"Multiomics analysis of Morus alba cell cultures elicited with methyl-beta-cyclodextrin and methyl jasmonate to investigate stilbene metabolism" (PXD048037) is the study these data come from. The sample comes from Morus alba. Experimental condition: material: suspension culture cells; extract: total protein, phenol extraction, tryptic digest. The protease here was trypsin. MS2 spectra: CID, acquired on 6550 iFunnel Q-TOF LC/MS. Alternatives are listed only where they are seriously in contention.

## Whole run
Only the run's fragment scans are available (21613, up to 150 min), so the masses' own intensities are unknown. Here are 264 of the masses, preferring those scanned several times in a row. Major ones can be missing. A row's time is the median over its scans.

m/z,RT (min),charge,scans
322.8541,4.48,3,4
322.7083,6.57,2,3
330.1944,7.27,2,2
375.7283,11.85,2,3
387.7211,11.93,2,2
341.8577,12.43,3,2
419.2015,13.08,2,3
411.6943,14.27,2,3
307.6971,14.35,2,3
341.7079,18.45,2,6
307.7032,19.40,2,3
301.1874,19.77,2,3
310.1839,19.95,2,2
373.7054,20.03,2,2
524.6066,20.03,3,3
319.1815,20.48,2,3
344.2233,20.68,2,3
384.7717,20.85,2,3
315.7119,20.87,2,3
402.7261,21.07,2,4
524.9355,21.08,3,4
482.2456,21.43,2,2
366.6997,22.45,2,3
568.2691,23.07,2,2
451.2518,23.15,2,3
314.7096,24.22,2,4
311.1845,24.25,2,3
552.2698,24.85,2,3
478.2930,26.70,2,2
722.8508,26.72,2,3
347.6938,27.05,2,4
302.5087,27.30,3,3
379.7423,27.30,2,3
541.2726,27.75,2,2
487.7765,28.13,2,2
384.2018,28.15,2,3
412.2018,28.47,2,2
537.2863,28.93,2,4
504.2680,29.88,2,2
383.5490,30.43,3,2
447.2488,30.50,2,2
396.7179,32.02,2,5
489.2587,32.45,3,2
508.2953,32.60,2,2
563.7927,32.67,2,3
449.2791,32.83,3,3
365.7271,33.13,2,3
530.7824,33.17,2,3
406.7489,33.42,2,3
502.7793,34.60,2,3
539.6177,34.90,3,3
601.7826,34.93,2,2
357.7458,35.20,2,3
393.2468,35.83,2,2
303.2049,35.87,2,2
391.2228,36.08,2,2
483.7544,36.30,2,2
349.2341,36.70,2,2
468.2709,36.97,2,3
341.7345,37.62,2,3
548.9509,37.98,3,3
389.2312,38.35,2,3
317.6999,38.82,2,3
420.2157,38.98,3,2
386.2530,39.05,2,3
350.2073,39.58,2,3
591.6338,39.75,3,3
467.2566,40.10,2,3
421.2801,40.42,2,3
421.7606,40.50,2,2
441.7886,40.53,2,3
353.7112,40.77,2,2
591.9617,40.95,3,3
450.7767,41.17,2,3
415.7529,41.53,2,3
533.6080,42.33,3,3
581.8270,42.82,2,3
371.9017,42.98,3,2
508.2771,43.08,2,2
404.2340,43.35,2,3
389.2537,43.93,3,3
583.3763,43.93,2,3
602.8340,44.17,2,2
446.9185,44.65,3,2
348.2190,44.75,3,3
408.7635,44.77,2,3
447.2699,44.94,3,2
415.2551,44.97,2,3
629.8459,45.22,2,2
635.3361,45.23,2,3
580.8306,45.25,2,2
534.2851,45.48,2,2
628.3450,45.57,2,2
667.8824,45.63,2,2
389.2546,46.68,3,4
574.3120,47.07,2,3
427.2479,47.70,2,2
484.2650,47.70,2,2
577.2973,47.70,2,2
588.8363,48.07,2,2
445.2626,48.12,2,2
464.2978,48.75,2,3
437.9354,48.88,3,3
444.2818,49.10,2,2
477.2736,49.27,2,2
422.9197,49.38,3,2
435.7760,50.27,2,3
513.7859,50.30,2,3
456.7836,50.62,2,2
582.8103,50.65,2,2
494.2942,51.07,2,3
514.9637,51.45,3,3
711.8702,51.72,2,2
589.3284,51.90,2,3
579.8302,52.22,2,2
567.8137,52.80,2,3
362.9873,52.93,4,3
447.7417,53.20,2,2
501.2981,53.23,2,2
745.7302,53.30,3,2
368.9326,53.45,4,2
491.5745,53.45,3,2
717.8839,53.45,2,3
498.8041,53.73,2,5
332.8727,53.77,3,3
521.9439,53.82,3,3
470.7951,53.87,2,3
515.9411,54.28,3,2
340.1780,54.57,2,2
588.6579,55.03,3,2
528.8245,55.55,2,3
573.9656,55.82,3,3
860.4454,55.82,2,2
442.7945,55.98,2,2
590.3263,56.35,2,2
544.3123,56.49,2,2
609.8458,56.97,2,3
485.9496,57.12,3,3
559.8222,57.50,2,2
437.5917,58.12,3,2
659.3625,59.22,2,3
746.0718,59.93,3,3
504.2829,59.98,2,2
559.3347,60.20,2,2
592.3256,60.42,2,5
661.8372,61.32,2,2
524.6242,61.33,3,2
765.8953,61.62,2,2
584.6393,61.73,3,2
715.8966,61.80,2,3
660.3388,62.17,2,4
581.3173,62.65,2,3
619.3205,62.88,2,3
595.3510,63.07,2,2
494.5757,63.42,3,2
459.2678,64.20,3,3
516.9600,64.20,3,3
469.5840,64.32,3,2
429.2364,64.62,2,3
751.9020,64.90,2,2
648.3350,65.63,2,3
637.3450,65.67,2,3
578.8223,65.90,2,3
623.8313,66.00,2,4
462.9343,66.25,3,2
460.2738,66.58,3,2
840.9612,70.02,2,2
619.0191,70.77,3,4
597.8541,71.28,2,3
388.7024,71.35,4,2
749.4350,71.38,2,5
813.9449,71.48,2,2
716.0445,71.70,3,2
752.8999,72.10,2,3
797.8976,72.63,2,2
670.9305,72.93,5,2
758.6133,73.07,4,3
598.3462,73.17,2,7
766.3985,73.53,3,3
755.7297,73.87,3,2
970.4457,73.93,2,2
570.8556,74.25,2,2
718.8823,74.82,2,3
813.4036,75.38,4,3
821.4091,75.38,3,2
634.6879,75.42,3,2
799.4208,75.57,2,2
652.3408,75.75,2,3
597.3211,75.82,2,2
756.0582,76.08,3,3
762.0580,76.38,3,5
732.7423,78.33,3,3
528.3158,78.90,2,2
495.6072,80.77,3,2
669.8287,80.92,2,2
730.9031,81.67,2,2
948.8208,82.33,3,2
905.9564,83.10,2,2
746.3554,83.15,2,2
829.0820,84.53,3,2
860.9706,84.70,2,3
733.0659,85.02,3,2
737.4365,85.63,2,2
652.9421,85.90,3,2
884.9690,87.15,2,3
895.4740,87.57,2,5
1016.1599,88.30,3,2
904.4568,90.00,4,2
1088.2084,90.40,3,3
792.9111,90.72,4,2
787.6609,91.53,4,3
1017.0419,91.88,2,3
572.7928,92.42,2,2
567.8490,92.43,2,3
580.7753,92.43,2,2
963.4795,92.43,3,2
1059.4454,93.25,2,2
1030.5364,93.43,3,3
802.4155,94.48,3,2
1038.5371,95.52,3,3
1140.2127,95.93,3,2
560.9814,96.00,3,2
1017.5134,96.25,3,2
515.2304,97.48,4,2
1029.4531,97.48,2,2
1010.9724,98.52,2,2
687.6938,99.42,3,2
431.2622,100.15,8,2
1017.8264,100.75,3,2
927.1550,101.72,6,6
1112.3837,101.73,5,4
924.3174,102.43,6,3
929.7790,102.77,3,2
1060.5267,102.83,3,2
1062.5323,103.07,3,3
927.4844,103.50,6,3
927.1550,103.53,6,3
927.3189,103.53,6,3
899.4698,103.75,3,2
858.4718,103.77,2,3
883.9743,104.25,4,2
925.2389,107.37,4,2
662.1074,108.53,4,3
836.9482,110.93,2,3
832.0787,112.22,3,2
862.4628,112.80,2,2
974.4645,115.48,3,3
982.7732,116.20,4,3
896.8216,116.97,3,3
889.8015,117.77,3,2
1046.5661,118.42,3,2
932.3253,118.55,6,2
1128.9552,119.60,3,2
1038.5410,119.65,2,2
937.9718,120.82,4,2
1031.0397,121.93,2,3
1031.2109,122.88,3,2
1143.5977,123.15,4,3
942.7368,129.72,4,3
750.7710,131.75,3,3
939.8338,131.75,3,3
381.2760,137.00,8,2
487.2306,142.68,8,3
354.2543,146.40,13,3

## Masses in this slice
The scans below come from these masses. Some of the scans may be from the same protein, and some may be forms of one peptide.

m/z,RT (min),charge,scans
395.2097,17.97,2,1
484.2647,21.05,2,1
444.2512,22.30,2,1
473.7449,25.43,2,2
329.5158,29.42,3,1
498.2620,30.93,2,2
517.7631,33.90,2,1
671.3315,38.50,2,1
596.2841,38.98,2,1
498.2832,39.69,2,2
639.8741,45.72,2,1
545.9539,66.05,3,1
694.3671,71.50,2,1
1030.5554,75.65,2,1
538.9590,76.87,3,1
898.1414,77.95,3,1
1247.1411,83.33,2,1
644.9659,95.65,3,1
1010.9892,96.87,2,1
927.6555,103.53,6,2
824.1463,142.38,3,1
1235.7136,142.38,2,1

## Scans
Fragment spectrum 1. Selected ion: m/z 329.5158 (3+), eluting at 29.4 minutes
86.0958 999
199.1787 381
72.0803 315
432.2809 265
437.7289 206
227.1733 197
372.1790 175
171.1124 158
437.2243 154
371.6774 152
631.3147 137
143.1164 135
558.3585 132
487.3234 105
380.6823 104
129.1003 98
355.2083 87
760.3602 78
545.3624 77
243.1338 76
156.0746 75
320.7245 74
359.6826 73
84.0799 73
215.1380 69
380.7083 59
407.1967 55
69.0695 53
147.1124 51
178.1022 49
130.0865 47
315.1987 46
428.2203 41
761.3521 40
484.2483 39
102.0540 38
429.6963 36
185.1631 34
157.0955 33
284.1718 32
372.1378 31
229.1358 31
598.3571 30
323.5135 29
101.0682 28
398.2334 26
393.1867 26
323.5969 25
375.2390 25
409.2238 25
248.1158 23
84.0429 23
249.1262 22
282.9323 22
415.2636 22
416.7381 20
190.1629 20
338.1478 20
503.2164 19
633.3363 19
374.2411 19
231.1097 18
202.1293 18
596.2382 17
Call: IIEFEAHK
ID confidence: very strong, 99%
Peak labels: 84.0429 imm E-H2O, 84.0799 imm K-NH3, 86.0958 imm L/I, 102.0540 imm E, 129.1003 y1-H2O, 130.0865 y1-NH3, 147.1124 y1, 199.1787 a2, 215.1380 IE-CO internal, 227.1733 b2, 243.1338 IE internal, 284.1718 y2, 323.5135 precursor-H2O+++, 355.2083 y3, 371.6774 y6-H2O++, 380.6823 y6++, 428.2203 y7-H2O++, 437.2243 y7++, 484.2483 y4, 631.3147 y5, 760.3602 y6

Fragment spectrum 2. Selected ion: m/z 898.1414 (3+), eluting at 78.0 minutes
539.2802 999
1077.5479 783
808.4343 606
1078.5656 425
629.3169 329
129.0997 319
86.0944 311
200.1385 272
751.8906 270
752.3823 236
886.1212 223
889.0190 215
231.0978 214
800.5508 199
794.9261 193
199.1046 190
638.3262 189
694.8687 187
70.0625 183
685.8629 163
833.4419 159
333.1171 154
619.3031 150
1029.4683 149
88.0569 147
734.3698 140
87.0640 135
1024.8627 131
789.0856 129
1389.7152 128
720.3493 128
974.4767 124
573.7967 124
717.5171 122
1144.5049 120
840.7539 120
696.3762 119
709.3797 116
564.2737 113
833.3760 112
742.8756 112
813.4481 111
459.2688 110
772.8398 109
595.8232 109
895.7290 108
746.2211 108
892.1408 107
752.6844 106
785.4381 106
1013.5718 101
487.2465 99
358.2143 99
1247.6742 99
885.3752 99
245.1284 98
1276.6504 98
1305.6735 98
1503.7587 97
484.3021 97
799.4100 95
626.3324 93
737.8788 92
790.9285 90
Call: AKIELSSTSQTEINLPFITADASGAK
ID confidence: strong, 90%
Peak labels: 70.0625 imm P, 86.0944 imm L/I, 200.1385 b2, 231.0978 TE internal, 245.1284 PF internal, 358.2143 LPF internal, 539.2802 y11++, 573.7967 b11++, 595.8232 y12++, 619.3031 y7, 629.3169 b12-H2O++, 638.3262 b12++, 685.8629 b13-H2O++, 694.8687 b13++, 709.3797 y14++, 720.3493 y8, 742.8756 b14-H2O++, 751.8906 b14++, 799.4100 b15-H2O++, 808.4343 b15++, 813.4481 b8-NH3, 833.4419 y9, 892.1408 precursor-H2O+++, 1077.5479 y11

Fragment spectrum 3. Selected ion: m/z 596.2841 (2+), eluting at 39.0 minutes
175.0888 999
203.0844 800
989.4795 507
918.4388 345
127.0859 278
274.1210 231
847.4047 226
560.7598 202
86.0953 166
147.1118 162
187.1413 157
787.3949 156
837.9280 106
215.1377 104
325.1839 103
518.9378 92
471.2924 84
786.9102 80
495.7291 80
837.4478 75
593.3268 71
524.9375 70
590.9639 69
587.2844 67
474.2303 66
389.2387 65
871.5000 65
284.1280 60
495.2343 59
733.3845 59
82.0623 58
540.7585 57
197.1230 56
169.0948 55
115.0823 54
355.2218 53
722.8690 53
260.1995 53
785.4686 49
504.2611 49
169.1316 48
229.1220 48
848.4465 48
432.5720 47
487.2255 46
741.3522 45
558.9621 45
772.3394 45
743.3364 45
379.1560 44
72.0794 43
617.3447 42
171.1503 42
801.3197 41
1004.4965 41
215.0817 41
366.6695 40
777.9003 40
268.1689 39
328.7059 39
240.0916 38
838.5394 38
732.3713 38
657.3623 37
Call: AMAADDIDEIK
ID confidence: very strong, 99%
Peak labels: 86.0953 imm L/I, 147.1118 y1, 175.0888 a2, 203.0844 b2, 260.1995 y2, 274.1210 b3, 389.2387 y3, 495.2343 y9++, 504.2611 y4, 560.7598 y10++, 587.2844 precursor-H2O++, 617.3447 y5, 732.3713 y6, 847.4047 y7, 918.4388 y8, 989.4795 y9

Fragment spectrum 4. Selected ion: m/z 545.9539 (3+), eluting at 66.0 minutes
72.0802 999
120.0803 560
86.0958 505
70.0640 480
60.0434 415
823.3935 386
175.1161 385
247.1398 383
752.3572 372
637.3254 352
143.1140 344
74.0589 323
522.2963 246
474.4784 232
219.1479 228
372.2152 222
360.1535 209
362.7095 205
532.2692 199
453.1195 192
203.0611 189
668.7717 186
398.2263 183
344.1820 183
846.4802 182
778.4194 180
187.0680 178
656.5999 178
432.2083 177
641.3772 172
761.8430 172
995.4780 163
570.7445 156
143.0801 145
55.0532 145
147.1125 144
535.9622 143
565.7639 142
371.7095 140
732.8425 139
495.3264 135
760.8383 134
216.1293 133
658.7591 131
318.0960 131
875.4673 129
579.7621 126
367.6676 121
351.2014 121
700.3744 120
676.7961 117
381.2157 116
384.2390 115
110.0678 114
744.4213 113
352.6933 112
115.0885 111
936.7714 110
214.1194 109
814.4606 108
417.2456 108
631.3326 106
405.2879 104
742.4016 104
Call: KNWIVTAADDSFIR
ID confidence: very strong, 99%
Peak labels: 60.0434 imm S, 72.0802 imm V, 74.0589 imm T, 86.0958 imm L/I, 120.0803 imm F, 175.1161 y1, 362.7095 b6-H2O++, 371.7095 b6++, 398.2263 b7-H2O++, 522.2963 y4, 637.3254 y5, 641.3772 b5, 752.3572 y6, 823.3935 y7, 995.4780 y9

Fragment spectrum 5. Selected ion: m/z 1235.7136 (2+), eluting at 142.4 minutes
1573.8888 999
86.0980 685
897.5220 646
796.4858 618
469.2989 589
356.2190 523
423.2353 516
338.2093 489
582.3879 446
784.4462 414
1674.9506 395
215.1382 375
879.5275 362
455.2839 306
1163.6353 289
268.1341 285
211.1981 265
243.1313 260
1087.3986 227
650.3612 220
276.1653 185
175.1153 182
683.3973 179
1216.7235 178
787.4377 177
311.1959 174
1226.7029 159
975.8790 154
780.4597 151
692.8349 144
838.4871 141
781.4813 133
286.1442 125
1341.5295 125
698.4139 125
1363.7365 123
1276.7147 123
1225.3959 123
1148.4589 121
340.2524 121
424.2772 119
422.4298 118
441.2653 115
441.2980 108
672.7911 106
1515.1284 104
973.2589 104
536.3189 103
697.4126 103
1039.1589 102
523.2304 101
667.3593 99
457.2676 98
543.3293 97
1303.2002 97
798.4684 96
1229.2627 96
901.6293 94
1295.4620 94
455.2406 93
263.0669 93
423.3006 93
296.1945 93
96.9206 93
Call: ELLLLDVTPLSLGIETLGGIFTR
ID confidence: very strong, 98%
Peak labels: 86.0980 imm L/I, 215.1382 a2, 243.1313 b2, 276.1653 y2, 338.2093 b3-H2O, 356.2190 b3, 423.2353 y3, 455.2839 LLLD internal, 457.2676 IETL internal, 469.2989 b4, 536.3189 y4, 582.3879 b5, 650.3612 y6, 697.4126 b6, 787.4377 y15++, 796.4858 b7, 879.5275 b8-H2O, 897.5220 b8, 1163.6353 y11, 1226.7029 precursor-H2O++, 1276.7147 y12, 1363.7365 y13, 1573.8888 y15, 1674.9506 y16

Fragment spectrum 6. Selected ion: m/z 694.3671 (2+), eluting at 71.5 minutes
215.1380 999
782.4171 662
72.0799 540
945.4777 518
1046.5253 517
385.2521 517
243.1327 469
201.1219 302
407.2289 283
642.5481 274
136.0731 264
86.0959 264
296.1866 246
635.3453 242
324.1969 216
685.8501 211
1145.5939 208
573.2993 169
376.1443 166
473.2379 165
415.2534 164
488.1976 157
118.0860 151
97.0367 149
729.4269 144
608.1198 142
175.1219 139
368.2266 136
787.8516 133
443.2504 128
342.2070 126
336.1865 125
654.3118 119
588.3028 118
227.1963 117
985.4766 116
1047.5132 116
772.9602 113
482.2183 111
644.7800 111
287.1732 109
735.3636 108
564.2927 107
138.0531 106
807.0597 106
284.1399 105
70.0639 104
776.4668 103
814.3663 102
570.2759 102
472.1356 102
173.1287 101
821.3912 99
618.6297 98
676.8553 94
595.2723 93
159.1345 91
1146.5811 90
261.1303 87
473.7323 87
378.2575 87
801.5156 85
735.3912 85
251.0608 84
Call: EIVTYFSYPLR
ID confidence: very strong, 99%
Peak labels: 70.0639 imm P, 72.0799 imm V, 86.0959 imm L/I, 136.0731 imm Y, 173.1287 VT-CO internal, 175.1219 y1, 201.1219 VT internal, 215.1380 a2, 243.1327 b2, 324.1969 b3-H2O, 342.2070 b3, 368.2266 y3-NH3, 385.2521 y3, 415.2534 a4, 443.2504 b4, 473.2379 y7++, 564.2927 y9-H2O++, 573.2993 y9++, 588.3028 b5-H2O, 635.3453 y5, 685.8501 precursor-NH3++, 735.3636 b6-H2O, 782.4171 y6, 945.4777 y7, 985.4766 b8-H2O, 1046.5253 y8, 1145.5939 y9

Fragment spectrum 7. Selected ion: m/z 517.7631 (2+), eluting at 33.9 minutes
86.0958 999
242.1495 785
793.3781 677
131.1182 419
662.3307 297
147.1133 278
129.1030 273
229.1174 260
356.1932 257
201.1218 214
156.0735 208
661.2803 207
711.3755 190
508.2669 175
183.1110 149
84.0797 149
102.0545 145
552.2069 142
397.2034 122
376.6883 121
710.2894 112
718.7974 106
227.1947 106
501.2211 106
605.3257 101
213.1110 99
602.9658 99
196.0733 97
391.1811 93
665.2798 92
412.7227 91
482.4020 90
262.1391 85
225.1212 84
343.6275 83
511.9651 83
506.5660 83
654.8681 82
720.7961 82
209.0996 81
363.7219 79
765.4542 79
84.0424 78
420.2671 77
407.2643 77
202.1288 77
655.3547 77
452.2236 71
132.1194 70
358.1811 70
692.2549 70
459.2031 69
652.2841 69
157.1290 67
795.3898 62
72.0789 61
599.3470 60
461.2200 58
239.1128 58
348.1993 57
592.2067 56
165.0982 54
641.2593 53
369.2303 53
Call: LQMGLTEDK
ID confidence: very strong, 99%
Peak labels: 84.0797 imm K-NH3, 86.0958 imm L/I, 102.0545 imm E, 129.1030 y1-H2O, 147.1133 y1, 225.1212 b2-NH3, 242.1495 b2, 262.1391 y2, 391.1811 y3, 452.2236 y8-H2O++, 461.2200 y8++, 662.3307 y6, 793.3781 y7

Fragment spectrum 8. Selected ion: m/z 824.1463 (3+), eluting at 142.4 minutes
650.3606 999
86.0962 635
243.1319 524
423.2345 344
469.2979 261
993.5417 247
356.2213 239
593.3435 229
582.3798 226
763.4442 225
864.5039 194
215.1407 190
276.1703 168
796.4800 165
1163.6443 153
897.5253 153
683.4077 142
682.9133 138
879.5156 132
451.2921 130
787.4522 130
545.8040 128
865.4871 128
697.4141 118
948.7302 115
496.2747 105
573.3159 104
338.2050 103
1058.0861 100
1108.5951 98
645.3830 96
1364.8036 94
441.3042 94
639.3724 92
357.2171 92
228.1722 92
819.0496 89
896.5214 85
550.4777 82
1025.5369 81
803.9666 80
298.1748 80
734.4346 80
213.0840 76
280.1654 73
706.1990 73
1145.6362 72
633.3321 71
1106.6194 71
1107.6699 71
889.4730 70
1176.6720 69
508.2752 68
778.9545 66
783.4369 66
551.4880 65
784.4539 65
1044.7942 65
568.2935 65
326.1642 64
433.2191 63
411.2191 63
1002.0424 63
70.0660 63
The same neutral mass as scan 5, in a different charge state and at about the same time. Shared peaks include that scan's b6, b7, b8, y2, y3, y6, y11 and y15++.
Call: ELLLLDVTPLSLGIETLGGIFTR
ID confidence: very strong, 99%
Peak labels: 70.0660 imm P, 86.0962 imm L/I, 215.1407 a2, 243.1319 b2, 276.1703 y2, 280.1654 VTP-H2O internal, 298.1748 VTP internal, 338.2050 b3-H2O, 356.2213 b3, 423.2345 y3, 441.3042 a4, 451.2921 b4-H2O, 469.2979 b4, 573.3159 y11-H2O++, 582.3798 b5, 593.3435 y5, 633.3321 y6-NH3, 650.3606 y6, 697.4141 b6, 763.4442 y7, 787.4522 y15++, 796.4800 b7, 864.5039 y8, 879.5156 b8-H2O, 897.5253 b8, 993.5417 y9, 1058.0861 y20++, 1106.6194 y10, 1107.6699 b10, 1145.6362 y11-H2O, 1163.6443 y11, 1176.6720 b11-H2O, 1364.8036 b13

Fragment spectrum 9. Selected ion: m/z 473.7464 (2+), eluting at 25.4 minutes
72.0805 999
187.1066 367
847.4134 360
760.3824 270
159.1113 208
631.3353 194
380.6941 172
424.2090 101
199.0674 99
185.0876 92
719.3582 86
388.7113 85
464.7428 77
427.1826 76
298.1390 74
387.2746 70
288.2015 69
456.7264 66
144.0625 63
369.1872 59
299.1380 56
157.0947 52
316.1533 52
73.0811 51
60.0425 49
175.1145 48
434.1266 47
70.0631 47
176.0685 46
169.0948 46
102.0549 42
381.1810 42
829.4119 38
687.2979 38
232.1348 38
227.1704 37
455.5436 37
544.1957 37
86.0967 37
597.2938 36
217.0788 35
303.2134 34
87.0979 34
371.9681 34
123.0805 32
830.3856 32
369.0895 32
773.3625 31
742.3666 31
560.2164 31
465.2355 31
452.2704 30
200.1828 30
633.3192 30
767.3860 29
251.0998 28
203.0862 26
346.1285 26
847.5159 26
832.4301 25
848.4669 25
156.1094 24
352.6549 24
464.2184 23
Call: VSEEDVIR
ID confidence: very strong, 98%
Peak labels: 72.0805 imm V, 86.0967 imm L/I, 102.0549 imm E, 159.1113 a2, 169.0948 b2-H2O, 187.1066 b2, 217.0788 SE internal, 288.2015 y2, 298.1390 b3-H2O, 316.1533 b3, 380.6941 y6++, 387.2746 y3, 424.2090 y7++, 427.1826 b4-H2O, 464.7428 precursor-H2O++, 465.2355 precursor-NH3++, 560.2164 b5, 631.3353 y5, 742.3666 y6-H2O, 760.3824 y6, 830.3856 y7-NH3, 847.4134 y7

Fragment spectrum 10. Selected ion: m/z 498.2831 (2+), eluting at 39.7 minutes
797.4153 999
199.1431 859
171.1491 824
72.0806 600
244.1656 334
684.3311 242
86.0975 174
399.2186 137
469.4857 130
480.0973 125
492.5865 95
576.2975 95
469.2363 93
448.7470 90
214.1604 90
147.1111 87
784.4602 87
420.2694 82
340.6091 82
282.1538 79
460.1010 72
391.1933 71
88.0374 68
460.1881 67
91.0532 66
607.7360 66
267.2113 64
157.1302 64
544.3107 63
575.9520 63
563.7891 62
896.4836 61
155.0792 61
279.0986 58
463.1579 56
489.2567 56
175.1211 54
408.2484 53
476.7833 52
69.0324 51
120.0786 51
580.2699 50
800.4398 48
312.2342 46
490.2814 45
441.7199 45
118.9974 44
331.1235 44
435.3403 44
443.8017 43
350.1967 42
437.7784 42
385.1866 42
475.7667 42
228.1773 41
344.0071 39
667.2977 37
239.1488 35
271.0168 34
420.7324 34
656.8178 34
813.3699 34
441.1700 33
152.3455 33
Call: VVINYYPK
ID confidence: strong, 95%
Peak labels: 72.0806 imm V, 86.0975 imm L/I, 147.1111 y1, 171.1491 a2, 199.1431 b2, 244.1656 y2, 312.2342 b3, 391.1933 INY internal, 399.2186 y6++, 448.7470 y7++, 667.2977 y5-NH3, 684.3311 y5, 797.4153 y6, 896.4836 y7

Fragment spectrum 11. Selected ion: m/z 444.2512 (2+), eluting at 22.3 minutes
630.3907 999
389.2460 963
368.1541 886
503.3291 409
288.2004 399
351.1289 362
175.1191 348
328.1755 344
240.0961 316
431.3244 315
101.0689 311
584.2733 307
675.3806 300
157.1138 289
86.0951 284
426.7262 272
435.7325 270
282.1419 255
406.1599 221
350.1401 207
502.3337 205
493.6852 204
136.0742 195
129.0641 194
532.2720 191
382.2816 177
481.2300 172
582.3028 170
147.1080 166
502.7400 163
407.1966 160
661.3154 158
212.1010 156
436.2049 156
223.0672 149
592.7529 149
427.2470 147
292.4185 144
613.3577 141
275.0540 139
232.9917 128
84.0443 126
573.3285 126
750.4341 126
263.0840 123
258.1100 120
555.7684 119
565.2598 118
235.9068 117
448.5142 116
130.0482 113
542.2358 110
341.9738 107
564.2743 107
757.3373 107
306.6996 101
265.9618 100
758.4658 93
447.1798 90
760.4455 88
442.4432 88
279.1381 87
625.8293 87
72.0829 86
Call: EQQITIR
ID confidence: very strong, 99%
Peak labels: 84.0443 imm E-H2O, 86.0951 imm L/I, 175.1191 y1, 240.0961 b2-H2O, 258.1100 b2, 288.2004 y2, 306.6996 y5-H2O++, 368.1541 b3-H2O, 389.2460 y3, 435.7325 precursor-NH3++, 502.3337 y4, 613.3577 y5-NH3, 630.3907 y5, 758.4658 y6

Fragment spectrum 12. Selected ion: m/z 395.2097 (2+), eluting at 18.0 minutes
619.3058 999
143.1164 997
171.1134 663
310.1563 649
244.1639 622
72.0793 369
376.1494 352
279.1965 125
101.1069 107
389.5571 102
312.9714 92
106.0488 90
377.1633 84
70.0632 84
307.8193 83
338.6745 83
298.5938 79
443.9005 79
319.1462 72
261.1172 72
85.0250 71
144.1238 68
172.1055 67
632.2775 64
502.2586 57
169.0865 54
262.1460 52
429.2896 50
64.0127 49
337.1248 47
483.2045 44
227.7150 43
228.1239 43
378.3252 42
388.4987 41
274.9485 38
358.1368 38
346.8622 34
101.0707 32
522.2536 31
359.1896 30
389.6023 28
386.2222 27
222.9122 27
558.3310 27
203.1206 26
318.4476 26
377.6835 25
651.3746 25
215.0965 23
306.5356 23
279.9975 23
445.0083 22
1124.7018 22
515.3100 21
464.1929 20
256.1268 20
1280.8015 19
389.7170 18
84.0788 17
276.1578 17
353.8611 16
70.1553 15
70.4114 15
Call: AVPYDPK
ID confidence: strong, 85%
Peak labels: 70.0632 imm P, 72.0793 imm V, 101.1069 imm K, 143.1164 a2, 171.1134 b2, 244.1639 y2, 310.1563 y5++, 359.1896 y3, 376.1494 PYD internal, 522.2536 y4, 619.3058 y5

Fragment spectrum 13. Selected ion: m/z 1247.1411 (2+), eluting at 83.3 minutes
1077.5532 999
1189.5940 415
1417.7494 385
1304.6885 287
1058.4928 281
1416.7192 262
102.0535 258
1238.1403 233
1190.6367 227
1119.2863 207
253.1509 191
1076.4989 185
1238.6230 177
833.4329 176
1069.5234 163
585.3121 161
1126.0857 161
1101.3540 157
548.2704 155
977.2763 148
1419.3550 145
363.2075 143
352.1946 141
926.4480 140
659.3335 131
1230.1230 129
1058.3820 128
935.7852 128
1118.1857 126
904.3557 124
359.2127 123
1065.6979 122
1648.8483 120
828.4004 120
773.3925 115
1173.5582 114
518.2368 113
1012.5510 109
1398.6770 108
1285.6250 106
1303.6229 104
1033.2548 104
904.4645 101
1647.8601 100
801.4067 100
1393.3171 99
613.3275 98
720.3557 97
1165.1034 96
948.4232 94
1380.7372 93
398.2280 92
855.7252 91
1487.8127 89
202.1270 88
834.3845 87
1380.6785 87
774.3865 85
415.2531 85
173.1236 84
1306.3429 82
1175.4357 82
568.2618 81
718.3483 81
Against scan 2, the neutral mass is about 199.13 Da lighter. The peaks in common include that scan's y8, y9 and y11.
Call: IELSSTSQTEINLPFITADASGAK
ID confidence: strong, 90%
Peak labels: 102.0535 imm E, 548.2704 y6, 613.3275 b6-H2O, 718.3483 b7, 720.3557 y8, 828.4004 b8-H2O, 833.4329 y9, 1058.4928 b10-H2O, 1069.5234 y21++, 1076.4989 b10, 1077.5532 y11, 1126.0857 y22++, 1189.5940 b11, 1190.6367 y12, 1238.1403 precursor-H2O++, 1238.6230 precursor-NH3++, 1285.6250 b12-H2O, 1303.6229 b12, 1304.6885 y13, 1416.7192 b13, 1417.7494 y14, 1647.8601 y16

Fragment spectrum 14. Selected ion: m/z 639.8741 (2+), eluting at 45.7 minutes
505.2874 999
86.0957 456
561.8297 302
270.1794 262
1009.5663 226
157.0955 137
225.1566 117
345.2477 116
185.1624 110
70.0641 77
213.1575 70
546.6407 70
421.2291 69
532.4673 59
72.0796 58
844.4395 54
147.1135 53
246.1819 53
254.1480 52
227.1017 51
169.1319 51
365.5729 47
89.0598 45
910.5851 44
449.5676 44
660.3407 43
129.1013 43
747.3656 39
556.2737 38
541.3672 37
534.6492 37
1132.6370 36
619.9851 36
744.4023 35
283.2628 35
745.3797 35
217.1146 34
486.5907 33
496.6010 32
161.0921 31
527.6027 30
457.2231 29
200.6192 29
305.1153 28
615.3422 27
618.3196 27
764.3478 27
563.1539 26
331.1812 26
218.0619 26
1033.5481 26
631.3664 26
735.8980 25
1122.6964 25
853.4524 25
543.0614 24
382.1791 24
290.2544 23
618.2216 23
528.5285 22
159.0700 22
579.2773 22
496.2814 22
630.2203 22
Call: GVLPENQPVVVK
ID confidence: very strong, 99%
Peak labels: 70.0641 imm P, 72.0796 imm V, 86.0957 imm L/I, 129.1013 a2, 147.1135 y1, 157.0955 b2, 213.1575 VL internal, 227.1017 PE internal, 246.1819 y2, 270.1794 b3, 345.2477 y3, 496.2814 b5, 505.2874 y9++, 541.3672 y5, 561.8297 y10++, 631.3664 precursor-NH3++, 1009.5663 y9, 1033.5481 b10, 1132.6370 b11

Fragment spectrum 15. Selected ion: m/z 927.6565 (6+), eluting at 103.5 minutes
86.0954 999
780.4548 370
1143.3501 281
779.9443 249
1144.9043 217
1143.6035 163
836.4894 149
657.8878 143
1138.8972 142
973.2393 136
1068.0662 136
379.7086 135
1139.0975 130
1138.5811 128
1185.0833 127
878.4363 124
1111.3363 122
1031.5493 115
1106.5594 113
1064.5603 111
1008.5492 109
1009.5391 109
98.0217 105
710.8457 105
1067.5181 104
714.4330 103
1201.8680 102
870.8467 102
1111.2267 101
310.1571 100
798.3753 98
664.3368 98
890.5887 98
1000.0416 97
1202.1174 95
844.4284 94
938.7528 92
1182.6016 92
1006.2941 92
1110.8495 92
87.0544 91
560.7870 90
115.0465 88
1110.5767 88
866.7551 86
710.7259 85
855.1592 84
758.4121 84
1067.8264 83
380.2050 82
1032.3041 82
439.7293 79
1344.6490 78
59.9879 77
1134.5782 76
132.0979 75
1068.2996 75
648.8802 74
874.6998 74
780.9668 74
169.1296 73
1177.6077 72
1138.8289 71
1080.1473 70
Call: no confident match

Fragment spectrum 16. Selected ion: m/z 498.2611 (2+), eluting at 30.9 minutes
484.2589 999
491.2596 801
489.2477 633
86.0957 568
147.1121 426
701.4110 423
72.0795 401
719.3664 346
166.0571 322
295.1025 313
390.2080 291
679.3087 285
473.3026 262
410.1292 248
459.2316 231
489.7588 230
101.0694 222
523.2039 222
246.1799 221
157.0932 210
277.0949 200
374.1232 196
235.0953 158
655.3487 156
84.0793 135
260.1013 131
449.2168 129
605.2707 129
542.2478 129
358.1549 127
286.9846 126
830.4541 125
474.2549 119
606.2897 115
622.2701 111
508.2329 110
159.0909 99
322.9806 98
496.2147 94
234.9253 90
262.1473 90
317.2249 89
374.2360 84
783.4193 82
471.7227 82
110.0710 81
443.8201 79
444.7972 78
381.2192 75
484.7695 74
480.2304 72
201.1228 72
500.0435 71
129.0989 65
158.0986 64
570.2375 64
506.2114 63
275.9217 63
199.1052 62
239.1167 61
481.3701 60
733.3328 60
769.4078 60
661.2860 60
Call: [Formyl]-HEDIVGAVK
ID confidence: strong, 85%
Peak labels: 72.0795 imm V, 84.0793 imm K-NH3, 86.0957 imm L/I, 110.0710 imm H, 147.1121 y1, 166.0571 b1, 246.1799 y2, 277.0949 b2-H2O, 295.1025 b2, 374.2360 y4, 410.1292 b3, 473.3026 y5, 489.2477 precursor-H2O++, 523.2039 b4, 622.2701 b5, 661.2860 b6-H2O, 679.3087 b6, 701.4110 y7, 830.4541 y8

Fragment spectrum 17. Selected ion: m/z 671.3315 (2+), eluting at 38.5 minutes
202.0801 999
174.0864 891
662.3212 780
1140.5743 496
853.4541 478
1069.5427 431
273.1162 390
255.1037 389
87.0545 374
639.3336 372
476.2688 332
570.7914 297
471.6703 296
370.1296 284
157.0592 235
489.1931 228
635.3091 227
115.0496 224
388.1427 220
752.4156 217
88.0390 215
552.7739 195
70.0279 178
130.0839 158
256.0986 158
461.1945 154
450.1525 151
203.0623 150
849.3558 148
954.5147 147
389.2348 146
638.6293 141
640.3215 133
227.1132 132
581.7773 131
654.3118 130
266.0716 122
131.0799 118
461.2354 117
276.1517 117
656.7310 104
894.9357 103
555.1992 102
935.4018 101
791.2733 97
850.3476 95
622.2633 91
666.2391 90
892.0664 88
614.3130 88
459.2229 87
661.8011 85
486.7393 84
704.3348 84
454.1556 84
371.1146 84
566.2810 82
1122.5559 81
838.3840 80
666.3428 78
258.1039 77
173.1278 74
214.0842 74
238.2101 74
Call: NSADTTIYSIEK
ID confidence: very strong, 99%
Peak labels: 87.0545 a1, 88.0390 imm D, 130.0839 y1-NH3, 174.0864 a2, 202.0801 b2, 255.1037 b3-H2O, 273.1162 b3, 276.1517 y2, 370.1296 b4-H2O, 371.1146 b4-NH3, 388.1427 b4, 389.2348 y3, 461.1945 a5, 476.2688 y4, 489.1931 b5, 570.7914 y10++, 614.3130 y11++, 639.3336 y5, 662.3212 precursor-H2O++, 752.4156 y6, 849.3558 b8-NH3, 853.4541 y7, 935.4018 b9-H2O, 954.5147 y8, 1069.5427 y9, 1122.5559 y10-H2O, 1140.5743 y10

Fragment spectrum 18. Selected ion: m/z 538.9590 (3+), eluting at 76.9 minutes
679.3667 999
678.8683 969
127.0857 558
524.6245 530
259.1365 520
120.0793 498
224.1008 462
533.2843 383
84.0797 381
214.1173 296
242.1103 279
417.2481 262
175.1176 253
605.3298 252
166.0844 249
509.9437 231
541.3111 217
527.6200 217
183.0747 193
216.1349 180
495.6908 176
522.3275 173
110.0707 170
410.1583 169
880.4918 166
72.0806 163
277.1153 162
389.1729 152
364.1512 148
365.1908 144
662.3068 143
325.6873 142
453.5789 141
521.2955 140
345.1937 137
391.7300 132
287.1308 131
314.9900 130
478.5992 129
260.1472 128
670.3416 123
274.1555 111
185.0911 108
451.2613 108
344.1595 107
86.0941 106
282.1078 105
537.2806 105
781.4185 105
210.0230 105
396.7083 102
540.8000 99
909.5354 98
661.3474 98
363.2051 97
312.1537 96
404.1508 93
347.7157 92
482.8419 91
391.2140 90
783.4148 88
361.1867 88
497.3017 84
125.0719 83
Call: SK[Carbamyl]FESLVNHLIER
ID confidence: strong, 90%
Peak labels: 72.0806 imm V, 86.0941 imm L/I, 110.0707 imm H, 120.0793 imm F, 175.1176 y1, 242.1103 b2-NH3, 259.1365 b2, 287.1308 y2-NH3, 325.6873 y5-NH3++, 365.1908 NHL internal, 389.1729 b3-NH3, 391.2140 y6++, 417.2481 y3, 497.3017 y8++, 509.9437 y12+++, 533.2843 precursor-NH3+++, 540.8000 y9++, 605.3298 y10++, 670.3416 y11-NH3++, 678.8683 y11++, 679.3667 y11++ iso1, 781.4185 y6, 880.4918 y7

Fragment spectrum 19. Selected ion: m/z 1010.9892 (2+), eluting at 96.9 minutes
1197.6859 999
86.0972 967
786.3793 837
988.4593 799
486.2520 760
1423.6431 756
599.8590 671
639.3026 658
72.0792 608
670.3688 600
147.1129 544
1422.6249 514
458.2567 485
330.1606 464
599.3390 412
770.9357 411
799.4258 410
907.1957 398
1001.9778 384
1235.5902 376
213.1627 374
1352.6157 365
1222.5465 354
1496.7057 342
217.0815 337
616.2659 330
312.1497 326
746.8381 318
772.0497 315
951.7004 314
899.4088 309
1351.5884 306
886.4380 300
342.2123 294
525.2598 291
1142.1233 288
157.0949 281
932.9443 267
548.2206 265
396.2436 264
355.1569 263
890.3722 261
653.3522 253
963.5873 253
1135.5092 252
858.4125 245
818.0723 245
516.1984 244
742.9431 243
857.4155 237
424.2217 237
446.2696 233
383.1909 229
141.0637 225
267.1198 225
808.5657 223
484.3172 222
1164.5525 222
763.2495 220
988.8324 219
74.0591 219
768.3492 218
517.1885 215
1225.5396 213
Call: VGISEIAESFMAFNTNYK
ID confidence: very strong, 99%
Peak labels: 72.0792 imm V, 74.0591 imm T, 86.0972 imm L/I, 147.1129 y1, 157.0949 b2, 217.0815 SE internal, 330.1606 ISE internal, 424.2217 y3, 458.2567 a5, 486.2520 b5, 525.2598 y4, 599.3390 b6, 639.3026 y5, 670.3688 b7, 768.3492 y13++, 786.3793 y6, 799.4258 b8, 857.4155 y7, 858.4125 y7 iso1, 886.4380 b9, 932.9443 y16++, 988.4593 y8, 1001.9778 precursor-H2O++, 1135.5092 y9, 1164.5525 b11, 1222.5465 y10, 1235.5902 b12, 1351.5884 y11, 1422.6249 y12, 1496.7057 b14

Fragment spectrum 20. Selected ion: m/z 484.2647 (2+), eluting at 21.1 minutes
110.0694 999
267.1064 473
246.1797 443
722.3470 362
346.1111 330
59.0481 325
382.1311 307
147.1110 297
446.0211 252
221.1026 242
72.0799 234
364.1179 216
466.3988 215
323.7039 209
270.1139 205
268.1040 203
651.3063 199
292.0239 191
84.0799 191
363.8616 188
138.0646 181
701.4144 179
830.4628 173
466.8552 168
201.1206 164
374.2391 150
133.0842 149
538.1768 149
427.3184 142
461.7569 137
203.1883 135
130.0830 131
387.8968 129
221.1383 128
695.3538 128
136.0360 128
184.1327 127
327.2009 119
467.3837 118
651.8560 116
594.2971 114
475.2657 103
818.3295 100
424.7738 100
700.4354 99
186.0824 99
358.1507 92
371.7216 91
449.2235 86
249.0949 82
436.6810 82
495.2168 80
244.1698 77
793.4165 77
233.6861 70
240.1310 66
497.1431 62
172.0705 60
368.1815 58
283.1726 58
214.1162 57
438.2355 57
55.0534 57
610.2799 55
Relative to scan 16, the neutral mass is about 27.99 Da lighter. Shared peaks include scan 16's y1, y2, y4, y7 and y8. Shifted by that mass: that scan's b2 to 267.1064, b3 to 382.1311, b4 to 495.2168, b6 to 651.3063.
Call: HEDIVGAVK
ID confidence: very strong, 99%
Peak labels: 72.0799 imm V, 84.0799 imm K-NH3, 110.0694 imm H, 130.0830 y1-NH3, 147.1110 y1, 246.1797 y2, 249.0949 b2-H2O, 267.1064 b2, 327.2009 VGAV internal, 364.1179 b3-H2O, 374.2391 y4, 382.1311 b3, 475.2657 precursor-H2O++, 495.2168 b4, 594.2971 b5, 651.3063 b6, 701.4144 y7, 722.3470 b7, 830.4628 y8

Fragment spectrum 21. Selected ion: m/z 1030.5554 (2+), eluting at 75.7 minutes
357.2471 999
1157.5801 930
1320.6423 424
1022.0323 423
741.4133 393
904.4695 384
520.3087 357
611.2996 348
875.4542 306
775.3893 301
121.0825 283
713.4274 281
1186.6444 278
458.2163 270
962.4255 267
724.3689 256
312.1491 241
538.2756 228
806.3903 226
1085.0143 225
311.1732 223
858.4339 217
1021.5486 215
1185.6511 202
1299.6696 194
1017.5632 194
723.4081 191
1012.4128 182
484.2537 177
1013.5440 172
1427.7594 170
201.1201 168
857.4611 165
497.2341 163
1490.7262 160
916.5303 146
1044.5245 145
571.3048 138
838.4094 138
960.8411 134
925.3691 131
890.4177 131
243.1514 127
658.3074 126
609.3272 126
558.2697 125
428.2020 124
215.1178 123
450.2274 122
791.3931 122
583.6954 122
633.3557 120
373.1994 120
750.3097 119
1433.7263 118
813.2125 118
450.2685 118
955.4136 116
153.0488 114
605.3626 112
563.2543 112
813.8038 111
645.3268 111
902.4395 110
Call: LSIATFQNPAPEATVYPLK
ID confidence: strong, 90%
Peak labels: 201.1201 b2, 357.2471 y3, 520.3087 y4, 605.3626 a6, 633.3557 b6, 857.4611 b8-H2O, 858.4339 b8-NH3, 875.4542 b8, 1017.5632 y9, 1021.5486 precursor-H2O++, 1022.0323 precursor-NH3++, 1185.6511 y11, 1186.6444 y11 iso1, 1299.6696 y12, 1427.7594 y13
Probable second peptide in the scan: QISELGIYPAVDPLDSTSR/2 at m/z 1031.04, with 450.2274 y4, 571.3048 b5, 741.4133 b7, 775.3893 y7, 890.4177 y8, 904.4695 b8

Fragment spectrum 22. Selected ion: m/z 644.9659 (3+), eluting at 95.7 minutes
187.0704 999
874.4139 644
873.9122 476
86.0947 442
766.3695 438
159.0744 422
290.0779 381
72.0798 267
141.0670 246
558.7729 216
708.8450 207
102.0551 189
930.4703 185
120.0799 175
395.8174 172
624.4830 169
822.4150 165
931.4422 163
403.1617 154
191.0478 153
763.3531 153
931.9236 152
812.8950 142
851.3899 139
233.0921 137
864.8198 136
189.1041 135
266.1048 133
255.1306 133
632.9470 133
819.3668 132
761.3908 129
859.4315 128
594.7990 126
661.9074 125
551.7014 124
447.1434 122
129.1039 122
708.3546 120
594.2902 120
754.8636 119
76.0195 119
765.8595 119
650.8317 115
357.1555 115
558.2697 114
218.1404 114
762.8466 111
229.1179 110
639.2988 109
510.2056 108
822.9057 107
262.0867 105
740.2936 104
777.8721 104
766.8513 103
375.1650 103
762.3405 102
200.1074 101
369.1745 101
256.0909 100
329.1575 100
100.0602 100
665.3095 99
Call: ADCLDDLAWAIMHETTK
ID confidence: very strong, 99%
Peak labels: 86.0947 imm L/I, 102.0551 imm E, 159.0744 a2, 187.0704 b2, 262.0867 a3, 290.0779 b3, 329.1575 AWA internal, 375.1650 a4, 403.1617 b4, 558.7729 y9++, 594.2902 y10++, 639.2988 precursor-NH3+++, 650.8317 y11++, 708.3546 y12++, 765.8595 y13++, 822.4150 y14++, 859.4315 y7, 873.9122 y15++, 874.4139 y15++ iso1, 930.4703 y8, 931.4422 y16++

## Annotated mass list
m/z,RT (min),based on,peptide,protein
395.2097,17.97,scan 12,AVPYDPK,MORF/ORRM1/DAG-like MORF domain-containing protein (W9S797)
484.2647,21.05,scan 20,HEDIVGAVK,mitochondrial processing peptidase (W9QID6)
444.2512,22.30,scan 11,EQQITIR,"Heat shock 70 kDa protein, mitochondrial (W9SKK5)"
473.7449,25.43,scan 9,VSEEDVIR,mitochondrial processing peptidase (W9QID6)
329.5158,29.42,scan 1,IIEFEAHK,Beta'-coat protein (W9S4T4)
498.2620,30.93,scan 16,[Formyl]-HEDIVGAVK,mitochondrial processing peptidase (W9QID6)
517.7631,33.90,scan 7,LQMGLTEDK,Branched-chain-amino-acid aminotransferase (W9RKD9)
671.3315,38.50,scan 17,NSADTTIYSIEK,"Heat shock 70 kDa protein, mitochondrial (W9SKK5)"
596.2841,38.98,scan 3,AMAADDIDEIK,"Heat shock 70 kDa protein, mitochondrial (W9SKK5)"
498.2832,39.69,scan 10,VVINYYPK,F3H
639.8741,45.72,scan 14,GVLPENQPVVVK,Large ribosomal subunit protein uL15/eL18 domain-containing protein (W9RTX6)
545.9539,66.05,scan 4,KNWIVTAADDSFIR,Beta'-coat protein (W9S4T4)
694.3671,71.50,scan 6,EIVTYFSYPLR,F3H
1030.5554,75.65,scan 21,LSIATFQNPAPEATVYPLK,F3H
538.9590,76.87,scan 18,SK[Carbamyl]FESLVNHLIER,"Heat shock 70 kDa protein, mitochondrial (W9SKK5)"
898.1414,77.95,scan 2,AKIELSSTSQTEINLPFITADASGAK,"Heat shock 70 kDa protein, mitochondrial (W9SKK5)"
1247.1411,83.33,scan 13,IELSSTSQTEINLPFITADASGAK,"Heat shock 70 kDa protein, mitochondrial (W9SKK5)"
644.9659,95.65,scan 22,ADCLDDLAWAIMHETTK,mitochondrial processing peptidase (W9QID6)
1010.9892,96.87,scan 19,VGISEIAESFMAFNTNYK,mitochondrial processing peptidase (W9QID6)
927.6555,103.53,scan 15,unlabelled,-
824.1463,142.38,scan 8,ELLLLDVTPLSLGIETLGGIFTR,"Heat shock 70 kDa protein, mitochondrial (W9SKK5)"
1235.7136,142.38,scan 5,ELLLLDVTPLSLGIETLGGIFTR,"Heat shock 70 kDa protein, mitochondrial (W9SKK5)"

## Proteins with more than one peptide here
- Scans 1 and 4: 2 peptides of Beta'-coat protein (L484_019430, W9S4T4, Morus notabilis). These scans cover residues 123-136 and 146-153 of its 358 residues.
- Scans 2, 3, 5, 8, 11, 13, 17 and 18: 7 peptides of Heat shock 70 kDa protein, mitochondrial (L484_014800, W9SKK5, Morus notabilis). These scans cover residues 307-332, 341-353, 426-448, 534-540, 575-586 and 613-623 of its 669 residues.
- Scans 6, 10 and 21: 3 peptides of Naringenin,2-oxoglutarate 3-dioxygenase (F3H, A0A1D8KVT4, Morus alba). These scans cover residues 129-139, 197-204 and 286-304 of its 365 residues.
- Scans 9, 16, 19, 20 and 22: 4 peptides of mitochondrial processing peptidase (L484_021009, W9QID6, Morus notabilis). These scans cover residues 292-300, 386-403, 416-432 and 437-444 of its 534 residues.